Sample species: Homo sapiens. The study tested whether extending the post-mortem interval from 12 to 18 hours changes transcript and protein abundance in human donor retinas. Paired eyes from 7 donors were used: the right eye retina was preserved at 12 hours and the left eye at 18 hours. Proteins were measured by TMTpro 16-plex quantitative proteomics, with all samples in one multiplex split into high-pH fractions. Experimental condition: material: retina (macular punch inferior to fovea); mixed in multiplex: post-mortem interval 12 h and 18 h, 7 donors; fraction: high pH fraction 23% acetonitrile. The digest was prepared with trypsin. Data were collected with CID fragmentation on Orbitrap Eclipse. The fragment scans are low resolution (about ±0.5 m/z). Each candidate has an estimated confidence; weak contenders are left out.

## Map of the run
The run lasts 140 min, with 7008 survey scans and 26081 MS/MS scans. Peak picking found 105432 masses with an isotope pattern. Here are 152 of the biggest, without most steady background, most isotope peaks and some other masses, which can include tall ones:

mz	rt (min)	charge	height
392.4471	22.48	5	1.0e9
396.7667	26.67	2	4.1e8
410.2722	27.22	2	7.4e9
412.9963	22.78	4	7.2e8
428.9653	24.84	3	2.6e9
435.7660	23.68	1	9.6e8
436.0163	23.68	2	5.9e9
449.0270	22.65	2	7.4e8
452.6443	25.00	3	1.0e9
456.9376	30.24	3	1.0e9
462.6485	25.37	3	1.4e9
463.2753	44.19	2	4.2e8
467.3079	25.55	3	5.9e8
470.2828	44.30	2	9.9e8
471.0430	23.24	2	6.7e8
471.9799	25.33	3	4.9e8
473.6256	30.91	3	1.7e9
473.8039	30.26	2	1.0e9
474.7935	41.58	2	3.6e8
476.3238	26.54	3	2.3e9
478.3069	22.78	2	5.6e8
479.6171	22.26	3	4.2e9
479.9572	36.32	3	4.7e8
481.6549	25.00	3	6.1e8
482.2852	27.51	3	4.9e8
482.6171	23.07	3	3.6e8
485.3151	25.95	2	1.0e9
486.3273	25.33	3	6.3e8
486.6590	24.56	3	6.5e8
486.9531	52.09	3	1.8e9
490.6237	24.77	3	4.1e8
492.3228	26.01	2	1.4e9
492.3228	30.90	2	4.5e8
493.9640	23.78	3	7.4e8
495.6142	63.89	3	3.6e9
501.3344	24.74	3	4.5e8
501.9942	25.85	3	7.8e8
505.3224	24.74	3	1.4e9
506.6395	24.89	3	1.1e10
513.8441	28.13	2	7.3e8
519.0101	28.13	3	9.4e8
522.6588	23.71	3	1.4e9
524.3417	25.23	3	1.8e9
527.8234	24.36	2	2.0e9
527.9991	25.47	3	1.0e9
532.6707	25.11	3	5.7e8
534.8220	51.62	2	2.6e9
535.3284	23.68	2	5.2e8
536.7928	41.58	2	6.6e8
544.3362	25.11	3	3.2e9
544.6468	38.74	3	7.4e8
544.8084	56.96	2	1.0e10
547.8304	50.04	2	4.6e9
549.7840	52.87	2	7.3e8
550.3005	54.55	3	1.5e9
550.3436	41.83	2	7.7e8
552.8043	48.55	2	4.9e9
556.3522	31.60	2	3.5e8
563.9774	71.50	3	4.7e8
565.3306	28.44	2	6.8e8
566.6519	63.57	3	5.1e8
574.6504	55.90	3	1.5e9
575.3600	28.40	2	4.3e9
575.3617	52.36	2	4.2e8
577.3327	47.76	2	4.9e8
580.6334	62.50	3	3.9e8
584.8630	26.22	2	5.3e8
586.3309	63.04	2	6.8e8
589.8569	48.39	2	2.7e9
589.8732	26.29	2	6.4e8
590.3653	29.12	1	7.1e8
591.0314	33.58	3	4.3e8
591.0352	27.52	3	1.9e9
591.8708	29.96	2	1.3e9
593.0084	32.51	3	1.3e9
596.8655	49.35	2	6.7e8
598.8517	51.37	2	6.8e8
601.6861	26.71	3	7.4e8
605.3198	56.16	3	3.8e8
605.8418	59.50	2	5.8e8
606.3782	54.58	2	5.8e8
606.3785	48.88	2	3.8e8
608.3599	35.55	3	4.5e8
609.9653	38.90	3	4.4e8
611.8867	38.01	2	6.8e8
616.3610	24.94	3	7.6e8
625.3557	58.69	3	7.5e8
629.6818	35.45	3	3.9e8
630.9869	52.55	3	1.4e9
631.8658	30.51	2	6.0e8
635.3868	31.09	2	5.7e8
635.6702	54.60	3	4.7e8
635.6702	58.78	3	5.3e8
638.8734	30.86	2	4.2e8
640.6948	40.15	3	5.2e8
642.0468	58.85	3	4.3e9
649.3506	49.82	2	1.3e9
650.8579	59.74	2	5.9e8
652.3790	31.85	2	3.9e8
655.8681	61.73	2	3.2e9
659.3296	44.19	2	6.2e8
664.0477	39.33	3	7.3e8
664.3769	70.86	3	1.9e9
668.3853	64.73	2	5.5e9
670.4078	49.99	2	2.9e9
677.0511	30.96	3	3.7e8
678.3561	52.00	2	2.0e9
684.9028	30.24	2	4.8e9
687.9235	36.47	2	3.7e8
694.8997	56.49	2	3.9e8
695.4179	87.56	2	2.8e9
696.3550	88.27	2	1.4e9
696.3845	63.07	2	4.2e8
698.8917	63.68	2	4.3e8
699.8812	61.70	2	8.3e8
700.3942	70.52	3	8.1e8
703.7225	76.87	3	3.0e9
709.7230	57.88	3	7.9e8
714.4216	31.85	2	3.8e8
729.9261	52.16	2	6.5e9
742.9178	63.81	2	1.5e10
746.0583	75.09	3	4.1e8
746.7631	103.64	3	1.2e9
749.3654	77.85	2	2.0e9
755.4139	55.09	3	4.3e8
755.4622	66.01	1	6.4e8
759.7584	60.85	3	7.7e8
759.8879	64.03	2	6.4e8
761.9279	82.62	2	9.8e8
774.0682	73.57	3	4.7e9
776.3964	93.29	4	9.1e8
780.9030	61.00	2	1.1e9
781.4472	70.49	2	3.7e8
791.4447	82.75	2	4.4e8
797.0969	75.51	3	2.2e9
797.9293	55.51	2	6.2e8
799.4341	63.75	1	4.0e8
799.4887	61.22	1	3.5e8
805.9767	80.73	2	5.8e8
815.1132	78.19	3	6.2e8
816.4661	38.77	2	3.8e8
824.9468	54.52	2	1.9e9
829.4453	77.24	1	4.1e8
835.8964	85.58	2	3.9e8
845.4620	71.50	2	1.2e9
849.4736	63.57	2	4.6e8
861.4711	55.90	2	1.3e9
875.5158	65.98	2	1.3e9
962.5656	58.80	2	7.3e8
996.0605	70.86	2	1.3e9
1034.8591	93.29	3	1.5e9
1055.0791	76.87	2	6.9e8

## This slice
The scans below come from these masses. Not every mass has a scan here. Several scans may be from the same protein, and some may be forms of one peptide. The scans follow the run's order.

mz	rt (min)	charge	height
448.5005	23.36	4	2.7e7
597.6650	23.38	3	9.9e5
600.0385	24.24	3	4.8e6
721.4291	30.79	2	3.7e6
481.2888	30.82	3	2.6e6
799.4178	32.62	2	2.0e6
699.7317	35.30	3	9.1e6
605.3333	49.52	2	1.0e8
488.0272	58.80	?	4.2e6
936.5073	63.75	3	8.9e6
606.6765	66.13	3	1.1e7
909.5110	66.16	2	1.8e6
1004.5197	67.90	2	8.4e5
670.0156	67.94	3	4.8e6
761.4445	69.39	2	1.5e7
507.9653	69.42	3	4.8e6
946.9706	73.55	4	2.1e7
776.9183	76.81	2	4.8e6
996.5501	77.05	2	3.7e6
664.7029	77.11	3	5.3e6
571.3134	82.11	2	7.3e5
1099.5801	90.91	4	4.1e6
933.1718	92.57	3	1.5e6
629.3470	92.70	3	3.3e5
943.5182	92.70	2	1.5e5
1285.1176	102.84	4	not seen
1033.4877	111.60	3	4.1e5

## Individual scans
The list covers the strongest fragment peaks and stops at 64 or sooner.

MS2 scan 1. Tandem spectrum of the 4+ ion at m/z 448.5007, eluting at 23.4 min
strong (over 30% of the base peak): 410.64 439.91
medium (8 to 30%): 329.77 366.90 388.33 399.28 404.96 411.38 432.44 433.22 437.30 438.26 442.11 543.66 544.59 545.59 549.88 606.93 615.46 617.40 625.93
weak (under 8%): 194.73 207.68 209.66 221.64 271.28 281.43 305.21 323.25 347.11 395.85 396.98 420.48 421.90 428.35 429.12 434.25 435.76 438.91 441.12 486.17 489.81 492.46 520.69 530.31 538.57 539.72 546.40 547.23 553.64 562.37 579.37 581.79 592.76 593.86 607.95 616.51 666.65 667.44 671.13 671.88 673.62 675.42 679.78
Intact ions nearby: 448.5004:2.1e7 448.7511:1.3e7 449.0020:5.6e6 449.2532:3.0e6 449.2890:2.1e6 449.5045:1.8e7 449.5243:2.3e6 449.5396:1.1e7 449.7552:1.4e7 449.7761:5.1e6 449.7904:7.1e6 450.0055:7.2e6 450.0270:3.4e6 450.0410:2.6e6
Identified fragments: 579.37 y2, 625.93 y8^2, 410.64 b5^2, 549.88 b7^2, 606.93 b8^2, 404.96 y4^2 or b8^3
Assignment: (tmtpro)-HVAAHYDNQK(tmtpro) (prob. 0.98)
Source protein: Ankyrin-2 (ANK2, Q01484) (or a close relative)

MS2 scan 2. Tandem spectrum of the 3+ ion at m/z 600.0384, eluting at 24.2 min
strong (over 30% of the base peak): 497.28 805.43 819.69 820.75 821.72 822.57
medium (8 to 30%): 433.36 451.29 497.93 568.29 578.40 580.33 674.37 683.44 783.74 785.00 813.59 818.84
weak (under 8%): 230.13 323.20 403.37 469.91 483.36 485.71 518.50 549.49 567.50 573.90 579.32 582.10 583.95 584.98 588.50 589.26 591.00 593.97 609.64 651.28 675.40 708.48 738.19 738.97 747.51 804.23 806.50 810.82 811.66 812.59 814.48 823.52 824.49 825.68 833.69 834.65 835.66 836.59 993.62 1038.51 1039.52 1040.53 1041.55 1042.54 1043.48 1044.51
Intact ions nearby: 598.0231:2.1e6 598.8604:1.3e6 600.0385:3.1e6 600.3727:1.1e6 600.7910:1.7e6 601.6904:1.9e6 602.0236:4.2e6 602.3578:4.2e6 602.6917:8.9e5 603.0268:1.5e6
Identified fragments: 451.29 y1, 580.33 y2, 708.48 y3, 805.43 y4, 403.37 y4^2, 683.44 y6^2, 993.62 b3, 497.28 b3^2, 674.37 b6^2 or y6-H2O^2, 806.50 y4 isotope
Assignment: (tmtpro)-QK(tmtpro)QPQEK(tmtpro) (prob. 0.99)
Source protein: Ankyrin-2 (ANK2, Q01484)

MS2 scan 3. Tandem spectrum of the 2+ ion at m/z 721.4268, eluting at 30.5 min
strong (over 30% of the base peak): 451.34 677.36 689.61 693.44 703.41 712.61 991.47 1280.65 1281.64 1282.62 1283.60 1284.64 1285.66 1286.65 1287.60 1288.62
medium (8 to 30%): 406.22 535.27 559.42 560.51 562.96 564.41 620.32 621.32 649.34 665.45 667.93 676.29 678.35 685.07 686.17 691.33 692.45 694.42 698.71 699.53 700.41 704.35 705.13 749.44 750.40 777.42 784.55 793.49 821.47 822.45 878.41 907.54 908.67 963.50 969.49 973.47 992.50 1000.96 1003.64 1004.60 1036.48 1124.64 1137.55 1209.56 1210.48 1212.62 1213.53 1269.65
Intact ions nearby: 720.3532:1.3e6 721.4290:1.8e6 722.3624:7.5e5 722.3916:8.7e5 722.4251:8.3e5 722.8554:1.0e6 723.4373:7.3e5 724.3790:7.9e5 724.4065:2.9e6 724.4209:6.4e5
Identified fragments: 451.34 y1, 564.41 y2, 665.45 y3, 793.49 y4, 907.54 y5, 1036.48 y6, 406.22 b1, 535.27 b2, 649.34 b3, 777.42 b4, 878.41 b5, 991.47 b6, 973.47 b6-H2O, 749.44 a4, 963.50 a6, 712.61 prec-H2O^2, 908.67 y5 isotope, 992.50 b6 isotope
Assignment: (tmtpro)-TENQTIK(tmtpro) (prob. 0.99)
Source protein: Ankyrin-2 (ANK2, Q01484)

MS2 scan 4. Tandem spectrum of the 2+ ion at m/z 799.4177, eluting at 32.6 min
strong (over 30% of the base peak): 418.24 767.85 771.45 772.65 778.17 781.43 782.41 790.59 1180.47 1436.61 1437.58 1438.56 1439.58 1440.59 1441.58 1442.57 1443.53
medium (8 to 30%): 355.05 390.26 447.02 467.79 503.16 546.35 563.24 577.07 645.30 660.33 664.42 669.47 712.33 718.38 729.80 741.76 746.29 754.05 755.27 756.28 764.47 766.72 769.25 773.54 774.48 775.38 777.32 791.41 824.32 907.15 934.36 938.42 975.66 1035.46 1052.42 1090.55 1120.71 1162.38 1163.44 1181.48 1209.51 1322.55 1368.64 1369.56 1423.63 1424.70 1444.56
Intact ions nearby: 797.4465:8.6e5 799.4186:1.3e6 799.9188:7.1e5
Identified fragments: 563.24 y5, 664.42 y6, 824.32 y7, 938.42 y8, 1052.42 y9, 1180.47 y10, 418.24 b1, 546.35 b2, 660.33 b3, 774.48 b4, 934.36 b5, 1035.46 b6, 1209.51 b8, 1322.55 b9, 1423.63 b10, 1162.38 y10-H2O, 1163.44 y10-NH3, 756.28 b4-H2O, 390.26 a1, 746.29 a4, 790.59 prec-H2O^2, 1181.48 y10 isotope, 1424.70 b10 isotope
Assignment: (tmtpro)-LQNNC(cam)TSSITR (prob. 0.99)
Source protein: Transmembrane protein 120A (TMEM120A, Q9BXJ8)

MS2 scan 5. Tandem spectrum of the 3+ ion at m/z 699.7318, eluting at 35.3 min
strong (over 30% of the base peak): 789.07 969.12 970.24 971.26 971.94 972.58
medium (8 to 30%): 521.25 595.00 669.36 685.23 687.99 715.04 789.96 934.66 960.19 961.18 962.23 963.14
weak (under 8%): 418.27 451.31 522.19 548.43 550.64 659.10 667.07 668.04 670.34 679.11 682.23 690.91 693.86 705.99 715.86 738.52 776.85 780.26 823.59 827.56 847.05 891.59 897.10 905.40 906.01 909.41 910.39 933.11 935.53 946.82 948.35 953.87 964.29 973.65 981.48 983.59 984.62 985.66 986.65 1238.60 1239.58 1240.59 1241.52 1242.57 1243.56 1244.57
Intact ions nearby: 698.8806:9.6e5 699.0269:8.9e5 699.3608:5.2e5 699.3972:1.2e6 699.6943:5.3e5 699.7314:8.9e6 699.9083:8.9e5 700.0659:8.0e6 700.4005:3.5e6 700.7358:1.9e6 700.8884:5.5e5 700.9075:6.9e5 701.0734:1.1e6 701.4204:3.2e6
Identified fragments: 669.36 y6, 595.00 y8^2, 738.52 y11^2, 789.07 y12^2, 521.25 b2, 909.41 b6, 715.04 b8^2, 827.56 b10^2, 962.23 b13^2, 522.19 b2 isotope, 670.34 y6 isotope, 910.39 b6 isotope
Assignment: (tmtpro)-TDTGTESK(tmtpro)PQGVIR (prob. 0.99)
Source protein: Ankyrin-2 (ANK2, Q01484)

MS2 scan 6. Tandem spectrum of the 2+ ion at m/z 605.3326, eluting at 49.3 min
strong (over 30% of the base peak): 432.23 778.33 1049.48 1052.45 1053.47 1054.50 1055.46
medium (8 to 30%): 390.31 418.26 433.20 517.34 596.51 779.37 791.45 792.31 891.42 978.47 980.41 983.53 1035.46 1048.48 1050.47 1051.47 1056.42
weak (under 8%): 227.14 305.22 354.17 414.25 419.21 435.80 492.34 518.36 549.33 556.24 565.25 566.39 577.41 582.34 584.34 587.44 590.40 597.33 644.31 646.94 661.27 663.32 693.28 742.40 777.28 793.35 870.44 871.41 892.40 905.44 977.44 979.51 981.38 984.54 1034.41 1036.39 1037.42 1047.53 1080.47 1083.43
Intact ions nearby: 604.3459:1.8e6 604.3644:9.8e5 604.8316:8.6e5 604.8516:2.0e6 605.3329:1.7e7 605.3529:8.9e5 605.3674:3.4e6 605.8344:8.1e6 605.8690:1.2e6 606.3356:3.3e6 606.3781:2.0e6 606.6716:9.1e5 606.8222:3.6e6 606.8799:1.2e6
Identified fragments: 432.23 y4, 661.27 y6, 792.31 y7, 418.26 b1, 549.33 b2, 663.32 b3, 778.33 b4, 891.42 b5, 978.47 b6, 1035.46 b7, 414.25 y4-H2O, 644.31 y6-NH3, 390.31 a1, 596.51 prec-H2O^2, 419.21 b1 isotope, 433.20 y4 isotope, 779.37 b4 isotope, 793.35 y7 isotope, 892.40 b5 isotope, 979.51 b6 isotope, 1036.39 b7 isotope
Assignment: (tmtpro)-IMNDLSGR (prob. 0.99)
Source protein: Receptor expression-enhancing protein 6 (REEP6, Q96HR9)

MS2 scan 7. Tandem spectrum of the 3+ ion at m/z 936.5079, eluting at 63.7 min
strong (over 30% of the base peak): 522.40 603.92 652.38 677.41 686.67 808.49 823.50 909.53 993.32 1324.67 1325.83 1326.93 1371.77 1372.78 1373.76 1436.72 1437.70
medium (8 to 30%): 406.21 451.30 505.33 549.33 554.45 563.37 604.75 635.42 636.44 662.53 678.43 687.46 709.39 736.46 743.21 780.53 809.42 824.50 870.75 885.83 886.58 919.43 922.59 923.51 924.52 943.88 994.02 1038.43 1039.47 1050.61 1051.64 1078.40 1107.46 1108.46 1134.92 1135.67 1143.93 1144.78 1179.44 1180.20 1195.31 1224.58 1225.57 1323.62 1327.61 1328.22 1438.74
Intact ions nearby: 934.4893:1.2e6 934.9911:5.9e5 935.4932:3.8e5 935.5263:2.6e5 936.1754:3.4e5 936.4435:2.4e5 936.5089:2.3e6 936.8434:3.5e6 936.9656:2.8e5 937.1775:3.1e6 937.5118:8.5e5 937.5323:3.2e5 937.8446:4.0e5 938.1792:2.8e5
Identified fragments: 451.30 y1, 522.40 y2, 635.42 y3, 736.46 y4, 823.50 y5, 922.59 y6, 1050.61 y7, 1371.77 y10, 686.67 y10^2, 743.21 y11^2, 885.83 y14^2, 677.41 b4, 808.49 b5, 1038.43 b7, 1224.58 b9, 1323.62 b10, 662.53 b10^2, 1436.72 b11, 993.32 b16^2, 1179.44 b20^2, 505.33 y2-NH3, 1107.46 b8-H2O, 678.43 b4 isotope, 809.42 b5 isotope, 824.50 y5 isotope, 1039.47 b7 isotope, 1225.57 b9 isotope
Assignment: (tmtpro)-DSAVMDDSVVIPSHQVSTLAK(tmtpro) (prob. 0.99)
Source protein: Ankyrin-2 (ANK2, Q01484)

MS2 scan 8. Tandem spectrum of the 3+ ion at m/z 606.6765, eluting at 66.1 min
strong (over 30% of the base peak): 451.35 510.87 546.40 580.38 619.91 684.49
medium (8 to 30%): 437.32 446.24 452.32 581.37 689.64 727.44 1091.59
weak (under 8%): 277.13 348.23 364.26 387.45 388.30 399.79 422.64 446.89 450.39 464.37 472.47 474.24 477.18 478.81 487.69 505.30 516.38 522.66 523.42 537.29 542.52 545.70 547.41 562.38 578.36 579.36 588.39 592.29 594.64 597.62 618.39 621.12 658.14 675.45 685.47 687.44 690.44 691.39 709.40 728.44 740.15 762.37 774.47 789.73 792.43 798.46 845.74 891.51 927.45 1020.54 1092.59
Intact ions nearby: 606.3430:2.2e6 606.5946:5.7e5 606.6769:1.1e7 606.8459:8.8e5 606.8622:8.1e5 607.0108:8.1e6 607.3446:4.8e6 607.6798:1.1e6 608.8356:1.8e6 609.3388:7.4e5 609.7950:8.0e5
Identified fragments: 451.35 y1, 580.38 y2, 727.44 y3, 798.46 y4, 927.45 y5, 464.37 y5^2, 505.30 b2, 618.39 b3, 792.43 b5, 891.51 b6, 446.24 b6^2, 1020.54 b7, 510.87 b7^2, 1091.59 b8, 546.40 b8^2, 619.91 b9^2, 684.49 b10^2, 562.38 y2-H2O, 709.40 y3-H2O, 687.44 b4-H2O, 774.47 b5-H2O, 437.32 b6-H2O^2, 452.32 y1 isotope, 581.37 y2 isotope, 728.44 y3 isotope, 1092.59 b8 isotope
Assignment: (tmtpro)-EALSSVEAFEK(tmtpro) (prob. 0.99)
Source protein: Trafficking protein particle complex subunit 10 (TRAPPC10, P48553)

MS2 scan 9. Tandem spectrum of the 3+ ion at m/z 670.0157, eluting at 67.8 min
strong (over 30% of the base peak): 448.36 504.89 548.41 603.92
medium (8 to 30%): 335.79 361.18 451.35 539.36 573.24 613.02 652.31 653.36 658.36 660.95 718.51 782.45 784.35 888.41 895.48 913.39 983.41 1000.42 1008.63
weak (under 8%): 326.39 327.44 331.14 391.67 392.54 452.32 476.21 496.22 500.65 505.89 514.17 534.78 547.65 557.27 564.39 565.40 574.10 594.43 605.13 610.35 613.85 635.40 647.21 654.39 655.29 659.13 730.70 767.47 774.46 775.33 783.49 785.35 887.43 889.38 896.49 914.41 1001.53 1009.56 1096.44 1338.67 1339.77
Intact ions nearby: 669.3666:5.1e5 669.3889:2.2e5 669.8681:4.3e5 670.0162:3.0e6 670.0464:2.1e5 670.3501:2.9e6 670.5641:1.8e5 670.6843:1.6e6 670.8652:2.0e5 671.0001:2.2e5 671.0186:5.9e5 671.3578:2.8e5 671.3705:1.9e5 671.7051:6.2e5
Identified fragments: 361.18 y3, 476.21 y4, 573.24 y5, 335.79 y6^2, 784.35 y7, 913.39 y8, 1000.42 y9, 500.65 y9^2, 557.27 y10^2, 782.45 b4, 895.48 b5, 1008.63 b6, 504.89 b6^2, 548.41 b7^2, 613.02 b8^2, 1338.67 b9, 718.51 b10^2, 652.31 y6-H2O, 983.41 y9-NH3, 1096.44 y10-NH3, 539.36 b7-H2O^2, 603.92 b8-H2O^2, 660.95 b9-H2O^2, 448.36 b5^2 or y8-H2O^2, 574.10 y5 isotope, 653.36 y6-H2O isotope, 783.49 b4 isotope, 785.35 y7 isotope, 896.49 b5 isotope, 914.41 y8 isotope, 1001.53 y9 isotope, 1009.56 b6 isotope, 1339.77 b9 isotope
Assignment: (tmtpro)-SVYQLLSENPPDGER (prob. 0.99)
Source protein: THO complex subunit 1 (THOC1, Q96FV9)

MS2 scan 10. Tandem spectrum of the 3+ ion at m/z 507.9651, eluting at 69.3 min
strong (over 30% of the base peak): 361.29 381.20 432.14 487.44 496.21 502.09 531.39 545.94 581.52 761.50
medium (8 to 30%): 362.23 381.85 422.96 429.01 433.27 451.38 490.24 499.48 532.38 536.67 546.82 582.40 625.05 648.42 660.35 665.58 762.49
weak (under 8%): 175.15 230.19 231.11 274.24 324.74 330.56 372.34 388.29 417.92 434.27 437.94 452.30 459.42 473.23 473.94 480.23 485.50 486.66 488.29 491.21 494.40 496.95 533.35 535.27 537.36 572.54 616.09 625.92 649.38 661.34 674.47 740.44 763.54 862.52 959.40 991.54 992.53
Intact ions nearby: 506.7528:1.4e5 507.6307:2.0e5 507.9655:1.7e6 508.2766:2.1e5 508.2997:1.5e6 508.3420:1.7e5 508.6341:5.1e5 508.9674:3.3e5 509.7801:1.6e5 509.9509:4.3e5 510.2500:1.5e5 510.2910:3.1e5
Identified fragments: 175.15 y1, 274.24 y2, 361.29 y3, 531.39 y5, 660.35 y6, 381.20 y7^2, 437.94 y8^2, 494.40 y9^2, 535.27 b2, 648.42 b3, 862.52 b5, 991.54 b6, 496.21 b6^2, 545.94 b7^2, 581.52 b8^2, 625.05 b9^2, 674.47 b10^2, 429.01 y8-H2O^2, 422.96 b5-H2O^2, 487.44 b6-H2O^2, 665.58 b10-H2O^2, 432.14 y4 or b5^2, 761.50 y7 or b4, 502.09 prec-H2O^3, 362.23 y3 isotope, 532.38 y5 isotope, 649.38 b3 isotope, 661.34 y6 isotope, 992.53 b6 isotope
Assignment: (tmtpro)-TELLTEVASVR (prob. 0.99)
Source protein: Ankyrin-2 (ANK2, Q01484)

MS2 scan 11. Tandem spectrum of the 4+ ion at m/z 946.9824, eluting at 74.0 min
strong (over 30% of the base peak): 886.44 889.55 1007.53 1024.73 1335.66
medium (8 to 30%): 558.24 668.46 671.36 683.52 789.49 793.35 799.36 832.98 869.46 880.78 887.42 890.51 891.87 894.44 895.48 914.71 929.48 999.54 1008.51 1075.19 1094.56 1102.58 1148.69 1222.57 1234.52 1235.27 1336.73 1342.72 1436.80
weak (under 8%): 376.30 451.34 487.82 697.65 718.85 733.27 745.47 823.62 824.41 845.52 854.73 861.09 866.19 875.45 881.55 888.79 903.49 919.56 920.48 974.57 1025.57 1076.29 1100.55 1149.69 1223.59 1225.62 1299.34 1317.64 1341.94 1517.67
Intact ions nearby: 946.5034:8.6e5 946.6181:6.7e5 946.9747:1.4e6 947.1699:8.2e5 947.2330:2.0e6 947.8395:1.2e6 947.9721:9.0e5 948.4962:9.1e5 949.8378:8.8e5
Identified fragments: 451.34 y1, 919.56 y13^2, 1024.73 y15^2, 683.52 y15^3, 1075.19 y16^2, 1148.69 y17^2, 1234.52 y19^2, 823.62 y19^3, 866.19 y20^3, 895.48 y21^3, 999.54 y24^3, 789.49 b5, 903.49 b6, 1102.58 b8, 1317.64 b10, 869.46 b14^2, 1225.62 y19-H2O^2, 886.44 b6-NH3, 875.45 a6, 887.42 b6-NH3 isotope
Assignment: (tmtpro)-EGANINAQSQN(deam)GFTPLYM(ox)AAQENHIDVVK(tmtpro) (prob. 0.85); alternatively anything else (prob. 0.15)
Source protein: Ankyrin-2 (ANK2, Q01484)

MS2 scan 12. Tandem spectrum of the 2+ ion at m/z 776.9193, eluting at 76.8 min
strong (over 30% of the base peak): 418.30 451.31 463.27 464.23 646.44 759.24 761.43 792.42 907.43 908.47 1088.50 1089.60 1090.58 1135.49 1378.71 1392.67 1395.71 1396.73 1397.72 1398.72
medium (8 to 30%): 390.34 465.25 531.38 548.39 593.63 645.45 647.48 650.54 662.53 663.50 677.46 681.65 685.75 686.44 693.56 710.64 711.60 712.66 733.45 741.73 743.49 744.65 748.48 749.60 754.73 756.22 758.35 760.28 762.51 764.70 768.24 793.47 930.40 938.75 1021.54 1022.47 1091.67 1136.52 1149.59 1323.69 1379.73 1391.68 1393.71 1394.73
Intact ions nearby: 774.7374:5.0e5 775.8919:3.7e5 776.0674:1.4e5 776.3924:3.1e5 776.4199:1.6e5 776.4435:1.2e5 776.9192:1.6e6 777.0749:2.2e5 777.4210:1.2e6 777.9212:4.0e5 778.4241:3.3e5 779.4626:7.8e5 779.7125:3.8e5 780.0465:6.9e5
Identified fragments: 645.45 y5, 792.42 y6, 907.43 y7, 1022.47 y8, 1135.49 y9, 418.30 b1, 531.38 b2, 646.44 b3, 761.43 b4, 1021.54 b6, 1149.59 b7, 1378.71 b9, 743.49 b4-H2O, 390.34 a1, 733.45 a4, 647.48 b3 isotope, 744.65 b4-H2O isotope, 762.51 b4 isotope, 793.47 y6 isotope, 1136.52 y9 isotope, 1379.73 b9 isotope
Assignment: (tmtpro)-ILDDFIQNDR (prob. 0.99)
Source protein: ATP-dependent RNA helicase A (DHX9, Q08211)

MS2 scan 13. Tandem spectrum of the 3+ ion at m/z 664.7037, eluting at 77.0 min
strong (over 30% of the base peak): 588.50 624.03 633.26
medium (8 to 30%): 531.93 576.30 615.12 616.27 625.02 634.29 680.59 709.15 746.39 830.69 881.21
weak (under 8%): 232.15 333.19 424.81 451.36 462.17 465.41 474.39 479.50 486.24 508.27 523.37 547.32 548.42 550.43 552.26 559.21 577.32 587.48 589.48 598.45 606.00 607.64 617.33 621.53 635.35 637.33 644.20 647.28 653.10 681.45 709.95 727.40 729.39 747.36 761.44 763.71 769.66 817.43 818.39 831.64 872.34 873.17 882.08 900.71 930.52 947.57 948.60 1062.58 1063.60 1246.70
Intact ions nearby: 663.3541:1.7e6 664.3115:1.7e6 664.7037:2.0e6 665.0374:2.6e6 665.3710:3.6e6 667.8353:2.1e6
Identified fragments: 232.15 y2, 333.19 y3, 462.17 y4, 576.30 y5, 633.26 y6, 746.39 y7, 817.43 y8, 930.52 y9, 547.32 b2, 761.44 b4, 947.57 b6, 1062.58 b7, 531.93 b7^2, 588.50 b8^2, 1246.70 b9, 624.03 b9^2, 680.59 b10^2, 709.15 b11^2, 830.69 b13^2, 881.21 b14^2, 559.21 y5-NH3, 729.39 y7-NH3, 615.12 b9-H2O^2, 577.32 y5 isotope, 634.29 y6 isotope, 747.36 y7 isotope, 818.39 y8 isotope, 948.60 b6 isotope, 1063.60 b7 isotope
Assignment: (tmtpro)-IEITSVDLALGNETGR (prob. 0.99)
Source protein: Trafficking protein particle complex subunit 11 (TRAPPC11, Q7Z392)

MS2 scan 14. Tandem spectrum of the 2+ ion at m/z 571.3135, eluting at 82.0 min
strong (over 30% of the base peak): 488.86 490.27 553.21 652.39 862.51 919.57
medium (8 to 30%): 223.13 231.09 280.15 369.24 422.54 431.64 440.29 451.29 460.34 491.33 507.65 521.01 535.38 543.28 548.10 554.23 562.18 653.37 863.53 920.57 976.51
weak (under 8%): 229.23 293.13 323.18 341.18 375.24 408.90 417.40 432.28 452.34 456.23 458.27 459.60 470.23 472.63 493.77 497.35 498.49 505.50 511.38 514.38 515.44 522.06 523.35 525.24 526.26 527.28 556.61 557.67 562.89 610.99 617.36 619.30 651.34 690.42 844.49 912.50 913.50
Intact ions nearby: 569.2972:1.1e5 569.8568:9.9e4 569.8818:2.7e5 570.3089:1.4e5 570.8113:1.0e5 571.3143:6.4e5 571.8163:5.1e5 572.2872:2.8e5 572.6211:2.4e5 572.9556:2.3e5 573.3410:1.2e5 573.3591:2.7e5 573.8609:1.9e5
Identified fragments: 223.13 y2, 280.15 y3, 490.27 y5, 619.30 y6, 690.42 y7, 452.34 b1, 523.35 b2, 652.39 b3, 862.51 b5, 919.57 b6, 976.51 b7, 375.24 y4-H2O, 844.49 b5-H2O, 562.18 prec-H2O^2, 491.33 y5 isotope, 653.37 b3 isotope, 863.53 b5 isotope, 920.57 b6 isotope
Assignment: (tmtpro)-FAEPIGGF (prob. 0.99)
Source protein: Protein phosphatase methylesterase 1 (PPME1, Q9Y570)

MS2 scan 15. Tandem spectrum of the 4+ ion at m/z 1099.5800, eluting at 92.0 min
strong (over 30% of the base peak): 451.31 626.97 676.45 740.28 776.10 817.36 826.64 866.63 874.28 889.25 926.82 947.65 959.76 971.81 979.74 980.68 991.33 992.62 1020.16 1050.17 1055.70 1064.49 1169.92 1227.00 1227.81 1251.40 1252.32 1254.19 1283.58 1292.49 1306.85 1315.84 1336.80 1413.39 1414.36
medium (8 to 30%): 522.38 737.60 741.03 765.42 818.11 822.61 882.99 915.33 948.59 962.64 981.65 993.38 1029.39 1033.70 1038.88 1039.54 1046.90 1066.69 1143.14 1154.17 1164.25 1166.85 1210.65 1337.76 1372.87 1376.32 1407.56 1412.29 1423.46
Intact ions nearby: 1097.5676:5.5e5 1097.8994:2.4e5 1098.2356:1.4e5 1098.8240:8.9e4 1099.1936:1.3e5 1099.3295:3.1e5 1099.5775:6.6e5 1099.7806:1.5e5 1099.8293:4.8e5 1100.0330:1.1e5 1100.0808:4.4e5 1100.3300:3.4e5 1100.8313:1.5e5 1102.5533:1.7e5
Identified fragments: 451.31 y1, 522.38 y2, 765.42 y4, 979.74 y6, 1336.80 y9, 822.61 y12^2, 971.81 y15^2, 1029.39 y16^2, 1143.14 y18^2, 1251.40 y20^2, 1315.84 y21^2, 737.60 b1, 866.63 b2, 626.97 b5^2, 676.45 b6^2, 776.10 b8^2, 826.64 b9^2, 882.99 b10^2, 947.65 b11^2, 991.33 b12^2, 1055.70 b13^2, 1169.92 b15^2, 1227.00 b16^2, 1283.58 b17^2, 1376.32 b19^2, 1039.54 b23^3, 915.33 y14^2 or y22^3, 962.64 y6-NH3 or y15-H2O^2, 1337.76 y9 isotope
Assignment: (tmtpro)-K(tmtpro)EEQEVQATLESEEVDLNAGLHGNWTLENAK(tmtpro) picked at isotope +1 (prob. 0.85); alternatively anything else (prob. 0.15)
Source protein: ATP-dependent RNA helicase A (DHX9, Q08211)

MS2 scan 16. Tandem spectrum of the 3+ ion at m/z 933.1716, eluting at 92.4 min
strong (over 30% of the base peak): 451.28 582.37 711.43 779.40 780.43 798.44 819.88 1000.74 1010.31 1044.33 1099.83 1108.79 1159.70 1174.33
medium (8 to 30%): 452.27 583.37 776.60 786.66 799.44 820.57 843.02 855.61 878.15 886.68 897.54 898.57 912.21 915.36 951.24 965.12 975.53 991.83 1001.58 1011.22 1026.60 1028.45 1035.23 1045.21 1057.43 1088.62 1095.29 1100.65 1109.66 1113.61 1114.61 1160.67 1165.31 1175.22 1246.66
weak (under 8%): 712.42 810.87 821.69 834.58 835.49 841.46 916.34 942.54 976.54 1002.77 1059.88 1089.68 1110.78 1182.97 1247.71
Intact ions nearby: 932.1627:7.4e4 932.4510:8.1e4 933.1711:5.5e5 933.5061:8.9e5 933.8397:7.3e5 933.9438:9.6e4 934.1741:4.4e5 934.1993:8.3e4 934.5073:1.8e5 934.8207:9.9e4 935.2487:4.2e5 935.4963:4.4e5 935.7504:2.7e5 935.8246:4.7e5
Identified fragments: 451.28 y1, 582.37 y2, 711.43 y3, 798.44 y4, 897.54 y5, 1026.60 y6, 1113.61 y7, 776.60 y11^2, 819.88 y12^2, 855.61 y13^2, 912.21 y14^2, 1010.31 y16^2, 1059.88 y17^2, 779.40 b7, 975.53 b9, 1088.62 b10, 1159.70 b11, 1246.66 b12, 786.66 b15^2, 843.02 b16^2, 886.68 b17^2, 951.24 b18^2, 1000.74 b19^2, 1044.33 b20^2, 1108.79 b21^2, 1174.33 b22^2, 810.87 y12-H2O^2, 1035.23 b20-H2O^2, 1099.83 b21-H2O^2, 1165.31 b22-H2O^2, 452.27 y1 isotope, 583.37 y2 isotope, 712.42 y3 isotope, 780.43 b7 isotope, 799.44 y4 isotope, 898.57 y5 isotope, 976.54 b9 isotope, 1089.68 b10 isotope, 1114.61 y7 isotope, 1160.67 b11 isotope, 1247.71 b12 isotope
Assignment: SHLVNEVPVLASPDLLSEVSEMK(tmtpro) (prob. 0.99)
Source protein: Ankyrin-2 (ANK2, Q01484)

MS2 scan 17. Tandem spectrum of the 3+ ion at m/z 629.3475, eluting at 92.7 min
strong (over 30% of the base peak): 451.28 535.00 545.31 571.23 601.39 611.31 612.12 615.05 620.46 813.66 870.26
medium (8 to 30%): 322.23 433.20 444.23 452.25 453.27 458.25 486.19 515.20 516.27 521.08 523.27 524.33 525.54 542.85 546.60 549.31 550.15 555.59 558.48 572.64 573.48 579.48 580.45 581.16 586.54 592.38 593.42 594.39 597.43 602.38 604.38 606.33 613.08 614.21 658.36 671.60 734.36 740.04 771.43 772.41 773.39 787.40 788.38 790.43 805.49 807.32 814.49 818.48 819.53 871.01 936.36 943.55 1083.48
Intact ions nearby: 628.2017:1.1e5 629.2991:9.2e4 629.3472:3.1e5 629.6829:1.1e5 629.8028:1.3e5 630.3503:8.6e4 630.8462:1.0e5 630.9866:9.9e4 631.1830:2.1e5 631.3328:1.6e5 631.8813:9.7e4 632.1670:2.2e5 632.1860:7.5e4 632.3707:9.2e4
Identified fragments: 545.31 y4, 658.36 y5, 771.43 y6, 486.19 y8^2, 535.00 y9^2, 592.38 y10^2, 604.38 b3, 818.48 b5, 558.48 b8^2, 615.05 b9^2, 671.60 b10^2, 740.04 b11^2, 813.66 b12^2, 870.26 b13^2, 819.53 b5 isotope
Assignment: (tmtpro)-AVEVDPSLLLHM(ox)LE (prob. 0.99)
Source protein: Death domain-containing protein CRADD (CRADD, P78560)

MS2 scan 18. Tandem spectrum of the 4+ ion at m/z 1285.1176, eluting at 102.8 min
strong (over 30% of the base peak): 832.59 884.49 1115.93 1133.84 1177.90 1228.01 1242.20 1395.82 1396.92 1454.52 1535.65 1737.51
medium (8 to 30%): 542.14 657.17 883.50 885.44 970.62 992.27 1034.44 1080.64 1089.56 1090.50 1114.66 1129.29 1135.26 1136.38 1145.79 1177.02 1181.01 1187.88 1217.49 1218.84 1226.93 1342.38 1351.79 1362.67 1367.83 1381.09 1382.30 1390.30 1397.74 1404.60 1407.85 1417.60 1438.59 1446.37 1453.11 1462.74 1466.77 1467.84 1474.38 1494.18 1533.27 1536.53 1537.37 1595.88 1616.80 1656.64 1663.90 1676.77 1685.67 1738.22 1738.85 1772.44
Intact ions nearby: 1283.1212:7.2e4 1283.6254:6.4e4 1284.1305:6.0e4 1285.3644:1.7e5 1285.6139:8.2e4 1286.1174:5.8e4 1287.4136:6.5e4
Identified fragments: 883.50 y5, 970.62 y6, 1351.79 y9, 1663.90 y12, 832.59 y12^2, 1133.84 y17^2, 1396.92 y22^2, 1454.52 y23^2, 1535.65 y24^2, 884.49 b5, 1080.64 b7, 1395.82 b10, 1466.77 b11, 1595.88 b12, 1342.38 b21^2, 1737.51 b28^2, 1462.74 y10-NH3, 1367.83 a10, 885.44 b5 isotope, 1467.84 b11 isotope
Assignment: (tmtpro)-FSMDVPVSDLAENDEIYDPQITSPYENVPSQSFFSSEESK(tmtpro) picked at isotope +1 (prob. 0.85); alternatively anything else (prob. 0.15)
Source protein: Ankyrin-2 (ANK2, Q01484)

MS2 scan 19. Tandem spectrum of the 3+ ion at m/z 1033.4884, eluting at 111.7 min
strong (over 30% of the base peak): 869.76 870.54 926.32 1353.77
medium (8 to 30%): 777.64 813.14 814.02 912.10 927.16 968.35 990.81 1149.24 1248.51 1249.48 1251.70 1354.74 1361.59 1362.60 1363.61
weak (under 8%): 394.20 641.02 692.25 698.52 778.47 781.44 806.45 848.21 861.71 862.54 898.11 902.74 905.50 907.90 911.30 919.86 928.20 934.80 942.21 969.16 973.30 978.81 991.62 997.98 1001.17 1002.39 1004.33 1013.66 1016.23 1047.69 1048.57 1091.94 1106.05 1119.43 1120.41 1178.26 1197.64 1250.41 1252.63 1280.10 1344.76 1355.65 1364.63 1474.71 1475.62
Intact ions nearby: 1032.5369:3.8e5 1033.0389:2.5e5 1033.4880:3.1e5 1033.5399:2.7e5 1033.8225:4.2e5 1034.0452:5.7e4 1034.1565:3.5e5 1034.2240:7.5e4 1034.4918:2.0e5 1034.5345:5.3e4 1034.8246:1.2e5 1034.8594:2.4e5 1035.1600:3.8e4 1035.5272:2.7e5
Identified fragments: 394.20 y3, 1004.33 y9, 1119.43 y10, 1248.51 y11, 1361.59 y12, 1474.71 y13, 641.02 b8^2, 698.52 b9^2, 777.64 b11^2, 813.14 b12^2, 869.76 b13^2, 926.32 b14^2, 990.81 b15^2, 1149.24 b18^2, 1249.48 y11 isotope
Assignment: (tmtpro)-AELRPDFFDSAAIIEDDSGFGM(ox)PMF (prob. 0.80); alternatively (tmtpro)-AELRPDFFDSAAIIEDDSGFGMPM(ox)F (prob. 0.20)
Source protein: Cohesin subunit SA-1 (STAG1, Q8WVM7)

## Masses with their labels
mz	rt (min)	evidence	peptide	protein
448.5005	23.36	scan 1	(tmtpro)-HVAAHYDNQK(tmtpro)	ANK2 (or a close relative)
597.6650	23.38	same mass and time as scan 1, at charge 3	(tmtpro)-HVAAHYDNQK(tmtpro)	ANK2 (or a close relative)
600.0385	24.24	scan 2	(tmtpro)-QK(tmtpro)QPQEK(tmtpro)	ANK2
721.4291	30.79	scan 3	(tmtpro)-TENQTIK(tmtpro)	ANK2
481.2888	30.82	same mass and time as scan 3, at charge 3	(tmtpro)-TENQTIK(tmtpro)	ANK2
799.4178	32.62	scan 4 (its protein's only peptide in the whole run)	(tmtpro)-LQNNC(cam)TSSITR	TMEM120A (rests on one peptide)
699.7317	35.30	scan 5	(tmtpro)-TDTGTESK(tmtpro)PQGVIR	ANK2
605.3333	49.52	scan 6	(tmtpro)-IMNDLSGR	REEP6
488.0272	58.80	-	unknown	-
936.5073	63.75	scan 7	(tmtpro)-DSAVMDDSVVIPSHQVSTLAK(tmtpro)	ANK2
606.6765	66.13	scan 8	(tmtpro)-EALSSVEAFEK(tmtpro)	TRAPPC10
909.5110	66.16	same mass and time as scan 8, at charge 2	(tmtpro)-EALSSVEAFEK(tmtpro)	TRAPPC10
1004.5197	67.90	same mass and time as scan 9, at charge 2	(tmtpro)-SVYQLLSENPPDGER	THOC1
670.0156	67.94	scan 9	(tmtpro)-SVYQLLSENPPDGER	THOC1
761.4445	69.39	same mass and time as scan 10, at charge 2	(tmtpro)-TELLTEVASVR	ANK2
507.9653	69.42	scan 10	(tmtpro)-TELLTEVASVR	ANK2
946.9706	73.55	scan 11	(tmtpro)-EGANINAQSQN(deam)GFTPLYM(ox)AAQENHIDVVK(tmtpro)	ANK2
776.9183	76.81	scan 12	(tmtpro)-ILDDFIQNDR	DHX9
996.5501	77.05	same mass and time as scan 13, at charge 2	(tmtpro)-IEITSVDLALGNETGR	TRAPPC11
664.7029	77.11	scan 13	(tmtpro)-IEITSVDLALGNETGR	TRAPPC11
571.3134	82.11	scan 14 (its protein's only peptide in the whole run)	(tmtpro)-FAEPIGGF	PPME1 (rests on one peptide)
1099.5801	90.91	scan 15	(tmtpro)-K(tmtpro)EEQEVQATLESEEVDLNAGLHGNWTLENAK(tmtpro) picked at isotope +1	DHX9
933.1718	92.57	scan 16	SHLVNEVPVLASPDLLSEVSEMK(tmtpro)	ANK2
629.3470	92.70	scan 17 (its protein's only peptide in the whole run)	(tmtpro)-AVEVDPSLLLHM(ox)LE	CRADD (rests on one peptide)
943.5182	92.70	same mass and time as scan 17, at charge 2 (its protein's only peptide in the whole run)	(tmtpro)-AVEVDPSLLLHM(ox)LE	CRADD (rests on one peptide)
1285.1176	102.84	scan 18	(tmtpro)-FSMDVPVSDLAENDEIYDPQITSPYENVPSQSFFSSEESK(tmtpro) picked at isotope +1	ANK2
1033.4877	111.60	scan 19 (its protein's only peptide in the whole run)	(tmtpro)-AELRPDFFDSAAIIEDDSGFGM(ox)PMF (site uncertain)	STAG1 (rests on one peptide)

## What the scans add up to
- Scans 1, 2, 3, 5, 7, 10, 11, 16 and 18: 9 peptides of Ankyrin-2 (ANK2, Q01484). These scans cover residues 119-147, 601-610, 918-938, 1489-1511, 2018-2024, 2045-2051, 2391-2404, 2496-2506 and 2904-2943 of its 3957 residues. 1 of the peptides could also come from a close relative.
- Scans 12 and 15: 2 peptides of ATP-dependent RNA helicase A (DHX9, Q08211). These scans cover residues 152-182 and 425-434 of its 1270 residues.